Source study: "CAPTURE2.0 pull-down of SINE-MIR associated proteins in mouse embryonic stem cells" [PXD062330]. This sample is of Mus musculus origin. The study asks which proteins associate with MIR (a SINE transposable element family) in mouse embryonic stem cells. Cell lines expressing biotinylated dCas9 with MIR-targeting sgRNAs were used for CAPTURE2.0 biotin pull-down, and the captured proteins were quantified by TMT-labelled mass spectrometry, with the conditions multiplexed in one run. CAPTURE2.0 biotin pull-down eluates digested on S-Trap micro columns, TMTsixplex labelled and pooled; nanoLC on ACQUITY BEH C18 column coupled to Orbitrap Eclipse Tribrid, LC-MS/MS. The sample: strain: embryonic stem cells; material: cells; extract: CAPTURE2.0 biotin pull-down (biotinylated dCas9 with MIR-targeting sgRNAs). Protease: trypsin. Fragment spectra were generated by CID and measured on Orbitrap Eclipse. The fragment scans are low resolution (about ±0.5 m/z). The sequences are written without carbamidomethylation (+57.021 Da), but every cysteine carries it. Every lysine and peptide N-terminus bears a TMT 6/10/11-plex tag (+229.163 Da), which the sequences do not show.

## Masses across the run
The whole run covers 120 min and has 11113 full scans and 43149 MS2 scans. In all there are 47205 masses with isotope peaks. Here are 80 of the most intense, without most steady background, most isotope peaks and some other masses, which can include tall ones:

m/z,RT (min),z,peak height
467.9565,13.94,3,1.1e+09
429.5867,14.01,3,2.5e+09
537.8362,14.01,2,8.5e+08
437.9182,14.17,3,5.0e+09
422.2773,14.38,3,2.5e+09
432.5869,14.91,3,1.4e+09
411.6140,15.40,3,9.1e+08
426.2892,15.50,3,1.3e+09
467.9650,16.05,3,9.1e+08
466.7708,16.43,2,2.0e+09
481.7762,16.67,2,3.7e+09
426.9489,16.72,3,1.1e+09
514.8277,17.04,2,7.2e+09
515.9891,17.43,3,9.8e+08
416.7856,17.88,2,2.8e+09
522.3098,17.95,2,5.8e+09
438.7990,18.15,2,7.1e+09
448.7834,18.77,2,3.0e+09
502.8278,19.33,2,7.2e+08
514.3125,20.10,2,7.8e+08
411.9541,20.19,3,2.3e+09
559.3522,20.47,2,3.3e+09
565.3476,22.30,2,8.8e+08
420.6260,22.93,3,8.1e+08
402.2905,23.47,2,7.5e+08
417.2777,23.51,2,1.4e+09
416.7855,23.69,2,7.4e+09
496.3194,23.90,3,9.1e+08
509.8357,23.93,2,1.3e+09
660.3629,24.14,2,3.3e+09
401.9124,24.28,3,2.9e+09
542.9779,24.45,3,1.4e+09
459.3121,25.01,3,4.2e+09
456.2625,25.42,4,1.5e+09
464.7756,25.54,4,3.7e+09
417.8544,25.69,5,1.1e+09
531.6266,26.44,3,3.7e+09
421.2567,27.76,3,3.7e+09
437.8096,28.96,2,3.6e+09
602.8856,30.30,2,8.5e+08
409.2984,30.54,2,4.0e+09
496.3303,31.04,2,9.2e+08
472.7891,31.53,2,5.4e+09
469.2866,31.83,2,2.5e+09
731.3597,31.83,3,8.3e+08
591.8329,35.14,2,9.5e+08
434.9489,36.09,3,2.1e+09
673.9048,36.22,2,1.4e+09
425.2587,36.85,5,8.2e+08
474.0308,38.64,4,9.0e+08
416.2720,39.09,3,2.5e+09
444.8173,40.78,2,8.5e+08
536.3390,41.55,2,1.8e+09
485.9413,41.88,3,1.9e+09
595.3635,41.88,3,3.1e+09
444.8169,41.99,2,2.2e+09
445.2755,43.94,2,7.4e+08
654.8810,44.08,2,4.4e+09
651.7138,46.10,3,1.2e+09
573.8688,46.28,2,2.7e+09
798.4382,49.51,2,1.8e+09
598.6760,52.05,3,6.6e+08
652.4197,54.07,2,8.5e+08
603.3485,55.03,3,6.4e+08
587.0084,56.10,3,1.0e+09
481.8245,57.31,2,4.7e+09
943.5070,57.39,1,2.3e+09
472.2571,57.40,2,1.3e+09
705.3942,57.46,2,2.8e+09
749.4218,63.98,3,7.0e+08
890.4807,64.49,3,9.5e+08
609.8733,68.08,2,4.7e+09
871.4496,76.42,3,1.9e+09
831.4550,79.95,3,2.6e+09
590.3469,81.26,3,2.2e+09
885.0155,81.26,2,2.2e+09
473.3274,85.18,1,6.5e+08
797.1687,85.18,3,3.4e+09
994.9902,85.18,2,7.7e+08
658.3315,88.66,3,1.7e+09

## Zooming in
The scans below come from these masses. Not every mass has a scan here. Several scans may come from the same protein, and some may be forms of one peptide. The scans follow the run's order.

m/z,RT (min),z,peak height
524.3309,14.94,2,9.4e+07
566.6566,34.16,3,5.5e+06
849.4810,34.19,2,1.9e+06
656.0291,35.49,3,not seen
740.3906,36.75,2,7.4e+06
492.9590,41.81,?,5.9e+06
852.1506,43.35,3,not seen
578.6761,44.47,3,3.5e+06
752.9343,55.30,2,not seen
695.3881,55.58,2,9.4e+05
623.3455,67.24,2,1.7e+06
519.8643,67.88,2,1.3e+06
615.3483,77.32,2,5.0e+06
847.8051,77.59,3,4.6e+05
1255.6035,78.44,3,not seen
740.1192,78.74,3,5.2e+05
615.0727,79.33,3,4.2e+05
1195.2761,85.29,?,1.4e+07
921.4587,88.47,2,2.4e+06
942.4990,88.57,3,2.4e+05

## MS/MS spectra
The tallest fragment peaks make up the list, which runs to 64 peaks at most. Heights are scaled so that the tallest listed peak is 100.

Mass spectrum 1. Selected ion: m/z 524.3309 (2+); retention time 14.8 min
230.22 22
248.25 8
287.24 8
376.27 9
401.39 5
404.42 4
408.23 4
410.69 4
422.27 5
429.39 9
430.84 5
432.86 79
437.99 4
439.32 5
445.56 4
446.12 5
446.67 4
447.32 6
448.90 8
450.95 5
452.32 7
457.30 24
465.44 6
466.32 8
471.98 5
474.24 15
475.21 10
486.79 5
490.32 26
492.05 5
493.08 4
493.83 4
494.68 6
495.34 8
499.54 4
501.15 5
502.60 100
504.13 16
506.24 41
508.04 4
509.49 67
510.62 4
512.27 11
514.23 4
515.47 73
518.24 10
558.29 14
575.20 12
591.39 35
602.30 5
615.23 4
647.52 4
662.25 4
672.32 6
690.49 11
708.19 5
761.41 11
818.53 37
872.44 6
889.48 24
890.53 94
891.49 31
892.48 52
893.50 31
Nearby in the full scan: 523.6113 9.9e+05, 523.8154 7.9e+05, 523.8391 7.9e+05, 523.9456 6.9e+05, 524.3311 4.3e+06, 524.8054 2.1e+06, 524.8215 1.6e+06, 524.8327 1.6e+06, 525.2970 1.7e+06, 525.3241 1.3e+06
Peak assignments:
m/z 376.27: y1 +K
m/z 504.13: y3 +AG
m/z 591.39: y4 +S
m/z 690.49: y5 +V
m/z 761.41: y6 +A
m/z 287.24: b1 +G
m/z 457.30: b3 +AV
m/z 615.23: b5 +SA
m/z 439.32: b3-H2O
m/z 429.39: a3
m/z 515.47: prec-H2O(2+)
Peptide: GAVSAGK
Posterior probability: 98%
From: Ankyrin repeat and LEM domain-containing protein 1 (Ankle1, A8VU90)

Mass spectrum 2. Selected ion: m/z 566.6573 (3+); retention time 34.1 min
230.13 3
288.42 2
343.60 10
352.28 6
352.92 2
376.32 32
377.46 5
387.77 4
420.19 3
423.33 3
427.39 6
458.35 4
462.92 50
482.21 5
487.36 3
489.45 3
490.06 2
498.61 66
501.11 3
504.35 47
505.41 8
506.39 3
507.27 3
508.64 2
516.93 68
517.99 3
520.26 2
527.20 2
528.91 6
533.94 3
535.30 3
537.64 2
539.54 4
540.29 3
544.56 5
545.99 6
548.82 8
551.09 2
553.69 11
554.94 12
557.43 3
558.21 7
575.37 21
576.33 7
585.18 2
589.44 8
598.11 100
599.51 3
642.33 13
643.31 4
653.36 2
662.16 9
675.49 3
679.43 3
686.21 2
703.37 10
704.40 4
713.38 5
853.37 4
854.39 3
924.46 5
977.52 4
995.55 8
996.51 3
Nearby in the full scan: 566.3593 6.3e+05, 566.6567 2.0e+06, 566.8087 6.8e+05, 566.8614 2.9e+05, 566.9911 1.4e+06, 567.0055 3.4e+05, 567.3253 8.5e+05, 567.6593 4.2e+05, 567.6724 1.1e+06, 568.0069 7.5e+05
Peak assignments:
m/z 376.32: y1 +K
m/z 504.35: y2 +Q
m/z 575.37: y3 +A
m/z 703.37: y4 +Q
m/z 423.33: y6(2+) +AA
m/z 528.91: y8(2+) +PN
m/z 642.33: b4
m/z 853.37: b6 +PN
m/z 924.46: b7 +A
m/z 462.92: b7(2+)
m/z 995.55: b8 +A
m/z 498.61: b8(2+)
m/z 598.11: b10(2+) +QA
m/z 662.16: b11(2+) +Q
m/z 977.52: b8-H2O
m/z 553.69: b9-H2O(2+) or b9-NH3(2+)
m/z 377.46: y1 isotope
m/z 505.41: y2 isotope
m/z 576.33: y3 isotope
m/z 643.31: b4 isotope
m/z 704.40: y4 isotope
m/z 996.51: b8 isotope
Peptide: SPDLPNAAQAQK
Posterior probability: 99%
From: SWI/SNF-related matrix-associated actin-dependent regulator of chromatin subfamily A member 5 (Smarca5, Q91ZW3)

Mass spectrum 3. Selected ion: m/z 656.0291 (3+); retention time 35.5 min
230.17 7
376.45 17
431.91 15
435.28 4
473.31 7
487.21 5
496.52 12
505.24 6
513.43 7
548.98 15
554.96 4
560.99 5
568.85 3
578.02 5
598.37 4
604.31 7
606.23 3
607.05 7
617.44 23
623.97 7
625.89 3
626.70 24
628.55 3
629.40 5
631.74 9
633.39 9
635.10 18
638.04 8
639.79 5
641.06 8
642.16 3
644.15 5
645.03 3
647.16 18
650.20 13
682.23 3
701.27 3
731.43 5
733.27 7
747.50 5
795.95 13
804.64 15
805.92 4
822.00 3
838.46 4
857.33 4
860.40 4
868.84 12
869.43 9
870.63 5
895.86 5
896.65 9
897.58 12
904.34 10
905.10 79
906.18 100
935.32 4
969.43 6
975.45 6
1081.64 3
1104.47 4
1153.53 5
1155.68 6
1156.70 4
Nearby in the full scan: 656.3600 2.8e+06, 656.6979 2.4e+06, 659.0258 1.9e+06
Peak assignments:
m/z 376.45: y1 +K
m/z 505.24: y2 +E
m/z 431.91: y3(2+) +K
m/z 496.52: y4(2+) +E
m/z 560.99: y5(2+) +E
m/z 617.44: y6(2+) +L
m/z 682.23: y7(2+) +E
m/z 747.50: y8(2+) +M
m/z 804.64: y9(2+) +N
m/z 473.31: b2 +EN
m/z 604.31: b3 +M
m/z 733.27: b4 +E
m/z 975.45: b6 +LE
m/z 1104.47: b7 +E
m/z 731.43: b8(2+) +K
m/z 650.20: prec-H2O(3+)
Peptide: ENMELEEKEK
Posterior probability: 99%
From: SWI/SNF-related matrix-associated actin-dependent regulator of chromatin subfamily A member 5 (Smarca5, Q91ZW3)

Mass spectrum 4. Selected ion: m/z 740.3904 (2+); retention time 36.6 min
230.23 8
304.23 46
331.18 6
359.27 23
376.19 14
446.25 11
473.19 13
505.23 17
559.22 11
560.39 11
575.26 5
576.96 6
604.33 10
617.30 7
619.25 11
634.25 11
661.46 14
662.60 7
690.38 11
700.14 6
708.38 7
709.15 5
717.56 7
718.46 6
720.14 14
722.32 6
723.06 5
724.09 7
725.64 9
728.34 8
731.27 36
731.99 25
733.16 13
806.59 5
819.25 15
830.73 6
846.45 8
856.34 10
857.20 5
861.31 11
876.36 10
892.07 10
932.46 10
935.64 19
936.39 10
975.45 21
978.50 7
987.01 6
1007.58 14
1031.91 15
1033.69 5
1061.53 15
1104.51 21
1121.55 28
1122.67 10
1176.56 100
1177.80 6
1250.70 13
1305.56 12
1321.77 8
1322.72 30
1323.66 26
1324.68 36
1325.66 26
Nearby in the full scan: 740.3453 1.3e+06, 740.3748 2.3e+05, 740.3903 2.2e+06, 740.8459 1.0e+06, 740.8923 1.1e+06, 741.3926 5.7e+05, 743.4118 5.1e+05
Compared with scan 3, this peptide measures about 486.30 Da lighter. Recurring here: scan 3's b2, b3, b6, b7, y1 and y2.
Peak assignments:
m/z 376.19: y1 +K
m/z 505.23: y2 +E
m/z 634.25: y3 +E
m/z 876.36: y5 +EL
m/z 1007.58: y6 +M
m/z 1121.55: y7 +N
m/z 359.27: b1 +E
m/z 473.19: b2 +N
m/z 604.33: b3 +M
m/z 846.45: b5 +EL
m/z 975.45: b6 +E
m/z 1104.51: b7 +E
m/z 617.30: y3-NH3
m/z 331.18: a1
m/z 731.27: prec-H2O(2+)
m/z 1122.67: y7 isotope
Peptide: ENMELEEK
Posterior probability: 99%
From: SWI/SNF-related matrix-associated actin-dependent regulator of chromatin subfamily A member 5 (Smarca5, Q91ZW3)

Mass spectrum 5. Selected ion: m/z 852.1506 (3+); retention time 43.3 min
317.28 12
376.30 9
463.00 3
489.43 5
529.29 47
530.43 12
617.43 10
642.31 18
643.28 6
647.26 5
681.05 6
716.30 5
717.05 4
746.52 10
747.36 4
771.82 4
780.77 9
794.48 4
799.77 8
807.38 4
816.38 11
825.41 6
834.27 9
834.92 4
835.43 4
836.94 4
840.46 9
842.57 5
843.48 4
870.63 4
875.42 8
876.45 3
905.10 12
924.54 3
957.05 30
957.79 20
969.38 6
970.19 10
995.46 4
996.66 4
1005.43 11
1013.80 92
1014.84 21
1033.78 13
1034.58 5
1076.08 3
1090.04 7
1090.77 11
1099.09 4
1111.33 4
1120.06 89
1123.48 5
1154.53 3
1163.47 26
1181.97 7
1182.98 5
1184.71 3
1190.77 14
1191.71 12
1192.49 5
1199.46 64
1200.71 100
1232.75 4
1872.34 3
Relative to scan 2, the neutral mass is about 856.48 Da heavier. Recurring here: that scan's b4, b7, b8 and y1. Shifted by that mass, divided by the ion's charge: that scan's b11(2+) to 1090.04 (b16(2+) here), y8(2+) to 957.05 (y13(2+) here).
Peak assignments:
m/z 376.30: y1 +K
m/z 617.43: y3 +QL
m/z 746.52: y4 +E
m/z 875.42: y5 +E
m/z 1232.75: y6 +K
m/z 681.05: y7(2+) +Q
m/z 716.30: y8(2+) +A
m/z 780.77: y9(2+) +Q
m/z 816.38: y10(2+) +A
m/z 957.05: y13(2+) +PNA
m/z 1013.80: y14(2+) +L
m/z 1120.06: y16(2+) +PD
m/z 317.28: b1 +S
m/z 529.29: b3 +PD
m/z 642.31: b4 +L
m/z 924.54: b7 +PNA
m/z 995.46: b8 +A
m/z 1123.48: b9 +Q
m/z 840.46: b12(2+) +AQK
m/z 905.10: b13(2+) +E
m/z 1033.78: b15(2+) +EQ
m/z 1090.04: b16(2+) +L
m/z 842.57: y11-H2O(2+)
m/z 530.43: b3 isotope
m/z 643.28: b4 isotope
m/z 747.36: y4 isotope
m/z 876.45: y5 isotope
Peptide: SPDLPNAAQAQKEEQLK
Posterior probability: 99%
From: SWI/SNF-related matrix-associated actin-dependent regulator of chromatin subfamily A member 5 (Smarca5, Q91ZW3)

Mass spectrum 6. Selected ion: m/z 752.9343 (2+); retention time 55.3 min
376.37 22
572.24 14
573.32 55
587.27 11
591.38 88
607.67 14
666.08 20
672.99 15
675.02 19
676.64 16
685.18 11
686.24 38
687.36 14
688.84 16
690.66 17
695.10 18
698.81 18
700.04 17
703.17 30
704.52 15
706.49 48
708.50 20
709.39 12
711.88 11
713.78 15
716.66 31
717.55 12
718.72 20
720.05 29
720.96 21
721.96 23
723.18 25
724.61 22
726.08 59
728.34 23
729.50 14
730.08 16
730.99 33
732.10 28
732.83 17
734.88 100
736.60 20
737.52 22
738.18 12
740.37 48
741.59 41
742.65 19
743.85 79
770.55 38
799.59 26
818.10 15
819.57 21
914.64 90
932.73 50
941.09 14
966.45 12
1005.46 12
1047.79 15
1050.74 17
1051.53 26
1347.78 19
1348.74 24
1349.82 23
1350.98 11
Peak assignments:
m/z 376.37: y1 +K
m/z 591.38: y4 +SAG
m/z 706.49: y5 +N(+0.98)
m/z 819.57: y6 +L
m/z 932.73: y7 +I
m/z 1047.79: y8 +D
m/z 573.32: b3 +DID
m/z 686.24: b4 +I
m/z 799.59: b5 +L
m/z 914.64: b6 +N(+0.98)
m/z 743.85: prec-H2O(2+)
m/z 687.36: b4 isotope
Peptide: DIDILN(+0.98)SAGK
Posterior probability: 99%
From: SWI/SNF-related matrix-associated actin-dependent regulator of chromatin subfamily A member 5 (Smarca5, Q91ZW3)

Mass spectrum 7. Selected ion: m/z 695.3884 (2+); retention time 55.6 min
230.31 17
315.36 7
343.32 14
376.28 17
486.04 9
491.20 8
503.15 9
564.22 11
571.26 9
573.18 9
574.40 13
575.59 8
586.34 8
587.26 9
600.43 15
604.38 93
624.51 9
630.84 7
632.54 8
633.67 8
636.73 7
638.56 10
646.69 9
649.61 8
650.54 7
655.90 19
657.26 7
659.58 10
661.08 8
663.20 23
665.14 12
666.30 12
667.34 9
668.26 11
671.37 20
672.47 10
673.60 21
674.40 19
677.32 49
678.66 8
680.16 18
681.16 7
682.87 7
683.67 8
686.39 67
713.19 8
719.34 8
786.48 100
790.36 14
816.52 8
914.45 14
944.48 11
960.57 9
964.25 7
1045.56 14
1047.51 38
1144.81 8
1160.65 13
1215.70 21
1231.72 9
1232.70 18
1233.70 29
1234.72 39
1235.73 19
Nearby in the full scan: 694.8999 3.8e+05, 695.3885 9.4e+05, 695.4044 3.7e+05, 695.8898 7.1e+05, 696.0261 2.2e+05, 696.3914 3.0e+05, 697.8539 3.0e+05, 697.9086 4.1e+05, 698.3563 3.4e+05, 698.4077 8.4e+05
Peak assignments:
m/z 604.38: y5
m/z 719.34: y6 +D
m/z 790.36: y7 +A
m/z 960.57: y9 +GL
m/z 1047.51: y10 +S
m/z 343.32: b1 +L
m/z 600.43: b4 +SGL
m/z 671.37: b5 +A
m/z 786.48: b6 +D
m/z 914.45: b7 +Q
m/z 1045.56: b8 +M
m/z 1144.81: b9 +V
m/z 1215.70: b10 +A
m/z 586.34: y5-H2O
m/z 587.26: y5-NH3
m/z 315.36: a1
m/z 686.39: prec-H2O(2+)
m/z 672.47: b5 isotope
Peptide: LSGLADQMVAR
Posterior probability: 99%
From: CD2 antigen cytoplasmic tail-binding protein 2 (Cd2bp2, Q9CWK3)

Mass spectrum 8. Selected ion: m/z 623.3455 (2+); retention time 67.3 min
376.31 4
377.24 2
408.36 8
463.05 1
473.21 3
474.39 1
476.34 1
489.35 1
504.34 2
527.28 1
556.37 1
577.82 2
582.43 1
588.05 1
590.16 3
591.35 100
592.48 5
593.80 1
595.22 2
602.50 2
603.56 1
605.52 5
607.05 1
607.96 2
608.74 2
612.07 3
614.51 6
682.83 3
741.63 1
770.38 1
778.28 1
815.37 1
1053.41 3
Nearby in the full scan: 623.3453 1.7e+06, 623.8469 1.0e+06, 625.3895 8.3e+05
Peak assignments:
m/z 1053.41: b7-H2O
m/z 595.22: a3
m/z 614.51: prec-H2O(2+)
Peptide: FVFM(+15.99)LSTR
Posterior probability: 90%
From: SWI/SNF-related matrix-associated actin-dependent regulator of chromatin subfamily A member 5 (Smarca5, Q91ZW3)

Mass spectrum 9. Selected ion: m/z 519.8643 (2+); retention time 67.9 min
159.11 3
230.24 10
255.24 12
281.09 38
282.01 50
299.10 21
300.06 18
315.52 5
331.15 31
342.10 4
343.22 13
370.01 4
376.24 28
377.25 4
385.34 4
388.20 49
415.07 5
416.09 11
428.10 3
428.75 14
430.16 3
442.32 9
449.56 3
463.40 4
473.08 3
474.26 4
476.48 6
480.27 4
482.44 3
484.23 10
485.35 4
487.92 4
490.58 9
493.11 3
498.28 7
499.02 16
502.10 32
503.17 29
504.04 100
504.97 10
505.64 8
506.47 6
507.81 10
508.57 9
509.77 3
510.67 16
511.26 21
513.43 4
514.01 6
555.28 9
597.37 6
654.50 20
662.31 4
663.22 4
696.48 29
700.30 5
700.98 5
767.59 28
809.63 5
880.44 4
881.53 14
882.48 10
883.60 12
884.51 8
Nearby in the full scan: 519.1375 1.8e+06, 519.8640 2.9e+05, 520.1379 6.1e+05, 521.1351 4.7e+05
Peak assignments:
m/z 385.34: y3 +LPR
m/z 484.23: y4 +V
m/z 597.37: y5 +L
m/z 696.48: y6 +V
m/z 343.22: b1 +I
m/z 442.32: b2 +V
m/z 555.28: b3 +L
m/z 654.50: b4 +V
m/z 767.59: b5 +L
m/z 255.24: y2-NH3
m/z 510.67: prec-H2O(2+)
m/z 485.35: y4 isotope
Peptide: IVLVLPR
Posterior probability: 45%
Other contenders: LVLVLPR (45%)
The sequence fits with Ile and with Leu.
From: N-acetyltransferase ESCO2 (Esco2, Q8CIB9) (or a close relative)

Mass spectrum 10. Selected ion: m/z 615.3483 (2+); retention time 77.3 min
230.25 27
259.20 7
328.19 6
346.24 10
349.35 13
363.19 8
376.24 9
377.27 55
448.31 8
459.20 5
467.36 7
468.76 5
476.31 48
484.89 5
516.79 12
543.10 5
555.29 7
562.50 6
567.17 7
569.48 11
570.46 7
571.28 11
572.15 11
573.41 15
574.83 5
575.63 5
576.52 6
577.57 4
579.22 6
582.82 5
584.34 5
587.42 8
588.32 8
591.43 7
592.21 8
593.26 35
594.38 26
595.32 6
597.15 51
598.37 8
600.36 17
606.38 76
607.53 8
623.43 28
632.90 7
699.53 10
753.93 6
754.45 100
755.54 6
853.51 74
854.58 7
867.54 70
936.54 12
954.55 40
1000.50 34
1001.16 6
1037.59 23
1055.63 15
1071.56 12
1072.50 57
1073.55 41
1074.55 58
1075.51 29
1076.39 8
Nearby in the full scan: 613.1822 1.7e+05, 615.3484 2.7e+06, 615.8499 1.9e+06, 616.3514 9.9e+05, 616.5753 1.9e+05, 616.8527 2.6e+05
Peak assignments:
m/z 363.19: y3 +STR
m/z 754.45: y6 +FML
m/z 853.51: y7 +V
m/z 377.27: b1 +F
m/z 623.43: b3 +VF
m/z 867.54: b5 +ML
m/z 954.55: b6 +S
m/z 1055.63: b7 +T
m/z 259.20: y2-NH3
m/z 346.24: y3-NH3
m/z 936.54: b6-H2O
m/z 1037.59: b7-H2O
m/z 349.35: a1
m/z 448.31: a2
m/z 476.31: y4 or b2
m/z 606.38: prec-H2O(2+)
m/z 755.54: y6 isotope
m/z 854.58: y7 isotope
Peptide: FVFMLSTR
Posterior probability: 99%
From: SWI/SNF-related matrix-associated actin-dependent regulator of chromatin subfamily A member 5 (Smarca5, Q91ZW3)

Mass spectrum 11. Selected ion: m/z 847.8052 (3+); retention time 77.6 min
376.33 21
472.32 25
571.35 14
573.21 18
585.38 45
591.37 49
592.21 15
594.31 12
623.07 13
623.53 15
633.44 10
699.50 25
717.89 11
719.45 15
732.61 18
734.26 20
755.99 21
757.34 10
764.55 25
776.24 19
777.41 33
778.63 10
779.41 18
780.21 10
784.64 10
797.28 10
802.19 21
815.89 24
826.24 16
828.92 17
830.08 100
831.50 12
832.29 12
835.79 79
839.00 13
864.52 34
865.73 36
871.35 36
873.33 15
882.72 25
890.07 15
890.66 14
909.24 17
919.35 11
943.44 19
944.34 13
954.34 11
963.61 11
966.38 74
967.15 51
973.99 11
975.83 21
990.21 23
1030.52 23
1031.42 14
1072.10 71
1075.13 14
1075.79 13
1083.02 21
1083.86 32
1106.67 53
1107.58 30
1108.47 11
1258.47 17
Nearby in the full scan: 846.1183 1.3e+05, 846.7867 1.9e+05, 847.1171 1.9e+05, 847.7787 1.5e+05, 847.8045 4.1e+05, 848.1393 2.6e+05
Peak assignments:
m/z 376.33: y1 +K
m/z 591.37: y3 +NT
m/z 777.41: y5 +SV
m/z 864.52: y6 +S
m/z 963.61: y7 +V
m/z 717.89: y11(2+)
m/z 1106.67: b8
m/z 732.61: b11(2+) +PIF
m/z 839.00: b13(2+) +NV
m/z 882.72: b14(2+) +S
m/z 975.83: b16(2+) +SV
m/z 1083.02: b18(2+) +NT
m/z 830.08: b13-H2O(2+)
m/z 592.21: y3 isotope
m/z 1107.58: b8 isotope
Peptide: TISPESVYPIFNVSSVNTK via the M+1 peak
Posterior probability: 90%
From: N-acetyltransferase ESCO2 (Esco2, Q8CIB9)

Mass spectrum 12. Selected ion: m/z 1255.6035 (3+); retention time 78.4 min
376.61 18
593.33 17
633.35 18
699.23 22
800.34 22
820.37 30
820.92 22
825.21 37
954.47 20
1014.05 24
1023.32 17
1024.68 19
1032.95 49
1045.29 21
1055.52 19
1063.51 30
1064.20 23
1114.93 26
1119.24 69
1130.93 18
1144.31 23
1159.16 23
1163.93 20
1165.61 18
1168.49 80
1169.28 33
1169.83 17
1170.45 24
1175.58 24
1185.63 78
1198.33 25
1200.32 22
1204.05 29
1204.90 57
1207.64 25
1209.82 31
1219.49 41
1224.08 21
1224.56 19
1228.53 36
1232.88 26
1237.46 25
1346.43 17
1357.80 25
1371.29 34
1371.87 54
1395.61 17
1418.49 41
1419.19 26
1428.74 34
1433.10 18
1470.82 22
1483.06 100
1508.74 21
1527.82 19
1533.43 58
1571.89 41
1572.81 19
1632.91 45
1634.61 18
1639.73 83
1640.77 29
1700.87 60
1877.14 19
Peak assignments:
m/z 699.23: y6
m/z 800.34: y7 +T
m/z 1228.53: y11
m/z 1357.80: y12 +E
m/z 1428.74: y13 +A
m/z 1371.29: y25(2+)
m/z 1639.73: y30(2+)
m/z 825.21: b6
m/z 1023.32: b8 +PT
m/z 954.47: b16(2+)
m/z 1119.24: b19(2+) +AEE
m/z 1168.49: b20(2+) +V
m/z 1204.05: b21(2+) +A
m/z 1418.49: b25(2+)
m/z 1483.06: b26(2+) +E
m/z 1533.43: b27(2+) +T
m/z 1527.82: y14 or y28(2+)
Peptide: AQGSHDPTPPPSLDMFAEEVAEGELETPTPTQR via the M+1 peak
Posterior probability: 90%
From: CD2 antigen cytoplasmic tail-binding protein 2 (Cd2bp2, Q9CWK3)

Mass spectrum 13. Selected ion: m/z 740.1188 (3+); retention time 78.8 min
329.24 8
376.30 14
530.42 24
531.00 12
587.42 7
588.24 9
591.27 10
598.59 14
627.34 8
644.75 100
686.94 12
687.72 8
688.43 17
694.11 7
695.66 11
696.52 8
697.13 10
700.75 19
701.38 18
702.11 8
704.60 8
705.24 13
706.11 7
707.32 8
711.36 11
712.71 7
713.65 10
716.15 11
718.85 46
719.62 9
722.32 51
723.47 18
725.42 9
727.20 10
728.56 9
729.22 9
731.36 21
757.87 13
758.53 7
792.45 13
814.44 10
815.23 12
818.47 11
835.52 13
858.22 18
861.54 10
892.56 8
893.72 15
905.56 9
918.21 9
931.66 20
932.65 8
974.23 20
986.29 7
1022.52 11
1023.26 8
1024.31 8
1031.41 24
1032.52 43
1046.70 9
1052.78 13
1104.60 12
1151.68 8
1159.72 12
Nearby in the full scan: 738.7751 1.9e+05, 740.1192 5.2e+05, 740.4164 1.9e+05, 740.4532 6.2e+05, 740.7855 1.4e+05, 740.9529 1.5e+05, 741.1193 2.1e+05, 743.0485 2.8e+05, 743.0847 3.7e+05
Peak assignments:
m/z 376.30: y1 +K
m/z 591.27: y4 +SAG
m/z 705.24: y5 +N
m/z 818.47: y6 +L
m/z 931.66: y7 +I
m/z 1046.70: y8 +D
m/z 1159.72: y9 +I
m/z 587.42: b3 +ILM
m/z 530.42: b5(2+) +KD
m/z 644.75: b7(2+) +ID
m/z 757.87: b9(2+) +IL
m/z 814.44: b10(2+) +N
m/z 858.22: b11(2+) +S
m/z 893.72: b12(2+) +A
m/z 688.43: y5-NH3
m/z 706.11: y5 isotope
m/z 932.65: y7 isotope
Peptide: ILMKDIDILNSAGK
Posterior probability: 99%
From: SWI/SNF-related matrix-associated actin-dependent regulator of chromatin subfamily A member 5 (Smarca5, Q91ZW3)

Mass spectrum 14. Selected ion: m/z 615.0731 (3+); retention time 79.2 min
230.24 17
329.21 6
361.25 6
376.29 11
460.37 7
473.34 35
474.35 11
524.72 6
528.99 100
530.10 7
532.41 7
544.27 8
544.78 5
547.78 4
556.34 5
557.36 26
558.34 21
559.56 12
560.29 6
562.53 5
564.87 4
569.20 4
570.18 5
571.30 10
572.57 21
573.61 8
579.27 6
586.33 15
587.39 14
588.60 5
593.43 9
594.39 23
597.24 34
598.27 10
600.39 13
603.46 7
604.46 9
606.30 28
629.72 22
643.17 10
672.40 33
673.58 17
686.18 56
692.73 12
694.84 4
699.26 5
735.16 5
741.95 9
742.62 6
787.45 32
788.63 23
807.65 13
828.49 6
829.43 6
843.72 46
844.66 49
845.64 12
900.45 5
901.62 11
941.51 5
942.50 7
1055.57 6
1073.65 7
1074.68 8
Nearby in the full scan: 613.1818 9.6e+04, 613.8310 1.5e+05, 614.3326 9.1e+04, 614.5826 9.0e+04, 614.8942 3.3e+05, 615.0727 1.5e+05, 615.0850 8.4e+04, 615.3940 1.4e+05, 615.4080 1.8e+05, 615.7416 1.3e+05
Peak assignments:
m/z 376.29: y1 +K
m/z 473.34: y2 +P
m/z 528.99: y5(2+) +KLL
m/z 643.17: y7(2+) +LD
m/z 692.73: y8(2+) +V
m/z 741.95: y9(2+) +V
m/z 361.25: b1 +M
m/z 460.37: b2 +V
m/z 672.40: b4 +VL
m/z 787.45: b5 +D
m/z 629.72: b7(2+) +KL
m/z 686.18: b8(2+) +L
m/z 586.33: y3 or y6(2+)
m/z 474.35: y2 isotope
m/z 673.58: b4 isotope
Peptide: MVVLDKLLPK
Posterior probability: 99%
From: SWI/SNF-related matrix-associated actin-dependent regulator of chromatin subfamily A member 5 (Smarca5, Q91ZW3)

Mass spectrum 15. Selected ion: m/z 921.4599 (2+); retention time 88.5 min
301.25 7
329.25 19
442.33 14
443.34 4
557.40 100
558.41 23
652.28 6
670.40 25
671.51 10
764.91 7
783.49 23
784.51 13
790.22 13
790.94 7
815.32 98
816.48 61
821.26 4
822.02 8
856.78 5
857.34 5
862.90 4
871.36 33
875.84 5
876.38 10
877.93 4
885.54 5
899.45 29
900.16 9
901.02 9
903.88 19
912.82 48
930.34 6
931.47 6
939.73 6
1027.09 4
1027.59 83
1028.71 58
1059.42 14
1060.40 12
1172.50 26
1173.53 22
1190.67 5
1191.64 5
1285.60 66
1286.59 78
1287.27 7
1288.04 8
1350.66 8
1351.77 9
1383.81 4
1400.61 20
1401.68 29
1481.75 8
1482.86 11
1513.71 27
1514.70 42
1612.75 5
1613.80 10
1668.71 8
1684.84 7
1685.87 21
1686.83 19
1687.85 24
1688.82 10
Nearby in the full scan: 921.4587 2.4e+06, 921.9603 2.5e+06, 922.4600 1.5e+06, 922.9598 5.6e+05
Peak assignments:
m/z 652.28: y4
m/z 815.32: y5 +Y
m/z 930.34: y6 +D
m/z 1059.42: y7 +E
m/z 1172.50: y8 +L
m/z 1285.60: y9 +I
m/z 1400.61: y10 +D
m/z 1513.71: y11 +L
m/z 329.25: b1 +V
m/z 442.33: b2 +L
m/z 557.40: b3 +D
m/z 670.40: b4 +I
m/z 783.49: b5 +L
m/z 1027.59: b7 +ED
m/z 1190.67: b8 +Y
m/z 1350.66: b9 +C
m/z 1481.75: b10 +M
m/z 301.25: a1
m/z 912.82: prec-H2O(2+)
m/z 443.34: b2 isotope
m/z 558.41: b3 isotope
m/z 671.51: b4 isotope
m/z 784.51: b5 isotope
m/z 816.48: y5 isotope
m/z 1028.71: b7 isotope
m/z 1060.40: y7 isotope
m/z 1173.53: y8 isotope
Peptide: VLDILEDYCMWR
Posterior probability: 99%
From: SWI/SNF-related matrix-associated actin-dependent regulator of chromatin subfamily A member 5 (Smarca5, Q91ZW3)

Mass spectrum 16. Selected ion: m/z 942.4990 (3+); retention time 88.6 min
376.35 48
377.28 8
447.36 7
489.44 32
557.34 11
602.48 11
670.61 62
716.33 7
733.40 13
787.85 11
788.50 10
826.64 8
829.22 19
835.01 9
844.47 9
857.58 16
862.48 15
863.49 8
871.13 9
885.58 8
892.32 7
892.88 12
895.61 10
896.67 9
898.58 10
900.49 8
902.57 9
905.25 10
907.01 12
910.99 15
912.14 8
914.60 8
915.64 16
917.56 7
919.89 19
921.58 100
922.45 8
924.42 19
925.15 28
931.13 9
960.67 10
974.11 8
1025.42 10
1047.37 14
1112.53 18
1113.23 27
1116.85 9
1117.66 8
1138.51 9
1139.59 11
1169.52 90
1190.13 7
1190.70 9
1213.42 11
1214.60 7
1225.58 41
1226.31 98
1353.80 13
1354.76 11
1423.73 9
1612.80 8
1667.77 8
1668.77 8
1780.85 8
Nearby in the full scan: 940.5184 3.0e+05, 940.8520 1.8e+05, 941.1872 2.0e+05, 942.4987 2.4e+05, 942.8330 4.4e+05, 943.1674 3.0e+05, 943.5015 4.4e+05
Peak assignments:
m/z 376.35: y1 +K
m/z 489.44: y2 +I
m/z 602.48: y3 +L
m/z 733.40: y4 +M
m/z 862.48: y5 +E
m/z 1025.42: y6 +Y
m/z 557.34: b3 +DVL
m/z 670.61: b4 +L
m/z 1139.59: b8
m/z 1353.80: b10 +DV
m/z 1612.80: b12 +CV
m/z 857.58: b13(2+) +T
m/z 1047.37: b16(2+) +SYE
m/z 1169.52: b18(2+) +ML
m/z 1225.58: b19(2+) +I
m/z 716.33: y4-NH3
m/z 835.01: y12-H2O(2+)
m/z 1112.53: y7 or b17(2+)
m/z 377.28: y1 isotope
m/z 863.49: y5 isotope
m/z 1354.76: b10 isotope
Peptide: DVLLPGEWDVCVTSYEMLIK
Posterior probability: 99%
From: SWI/SNF-related matrix-associated actin-dependent regulator of chromatin subfamily A member 5 (Smarca5, Q91ZW3)

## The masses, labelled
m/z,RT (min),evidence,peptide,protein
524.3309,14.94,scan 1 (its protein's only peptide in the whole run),GAVSAGK,Ankle1 (rests on one peptide)
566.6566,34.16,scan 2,SPDLPNAAQAQK,Smarca5
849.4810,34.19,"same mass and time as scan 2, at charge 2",SPDLPNAAQAQK,Smarca5
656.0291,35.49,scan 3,ENMELEEKEK,Smarca5
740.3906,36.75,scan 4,ENMELEEK,Smarca5
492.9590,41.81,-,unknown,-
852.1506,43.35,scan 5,SPDLPNAAQAQKEEQLK,Smarca5
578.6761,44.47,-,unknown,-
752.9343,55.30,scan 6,DIDILN(+0.98)SAGK,Smarca5
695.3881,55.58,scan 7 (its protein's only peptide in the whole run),LSGLADQMVAR,Cd2bp2 (rests on one peptide)
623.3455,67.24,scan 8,FVFM(+15.99)LSTR,Smarca5
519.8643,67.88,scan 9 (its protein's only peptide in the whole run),IVLVLPR (I or L uncertain),Esco2 (or a close relative) (rests on one peptide)
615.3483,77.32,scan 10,FVFMLSTR,Smarca5
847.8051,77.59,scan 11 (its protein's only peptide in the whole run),TISPESVYPIFNVSSVNTK via the M+1 peak,Esco2 (rests on one peptide)
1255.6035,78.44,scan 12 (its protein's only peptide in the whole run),AQGSHDPTPPPSLDMFAEEVAEGELETPTPTQR via the M+1 peak,Cd2bp2 (rests on one peptide)
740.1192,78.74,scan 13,ILMKDIDILNSAGK,Smarca5
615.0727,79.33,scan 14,MVVLDKLLPK,Smarca5
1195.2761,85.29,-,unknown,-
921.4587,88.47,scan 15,VLDILEDYCMWR,Smarca5
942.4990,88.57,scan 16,DVLLPGEWDVCVTSYEMLIK,Smarca5

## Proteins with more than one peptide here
- Scans 2, 3, 4, 5, 6, 8, 10, 13, 14, 15 and 16: 10 peptides of SWI/SNF-related matrix-associated actin-dependent regulator of chromatin subfamily A member 5 (Smarca5, Q91ZW3). These scans cover residues 272-291, 426-439, 484-493, 510-521, 552-559, 802-818 and 1010-1019 of its 1051 residues.
- Scans 7 and 12: 2 peptides of CD2 antigen cytoplasmic tail-binding protein 2 (Cd2bp2, Q9CWK3). These scans cover residues 203-213 and 237-269 of its 342 residues.
- Scans 9 and 11: 2 peptides of N-acetyltransferase ESCO2 (Esco2, Q8CIB9). These scans cover residues 315-333 and 434-440 of its 592 residues. 1 of the peptides could also come from a close relative.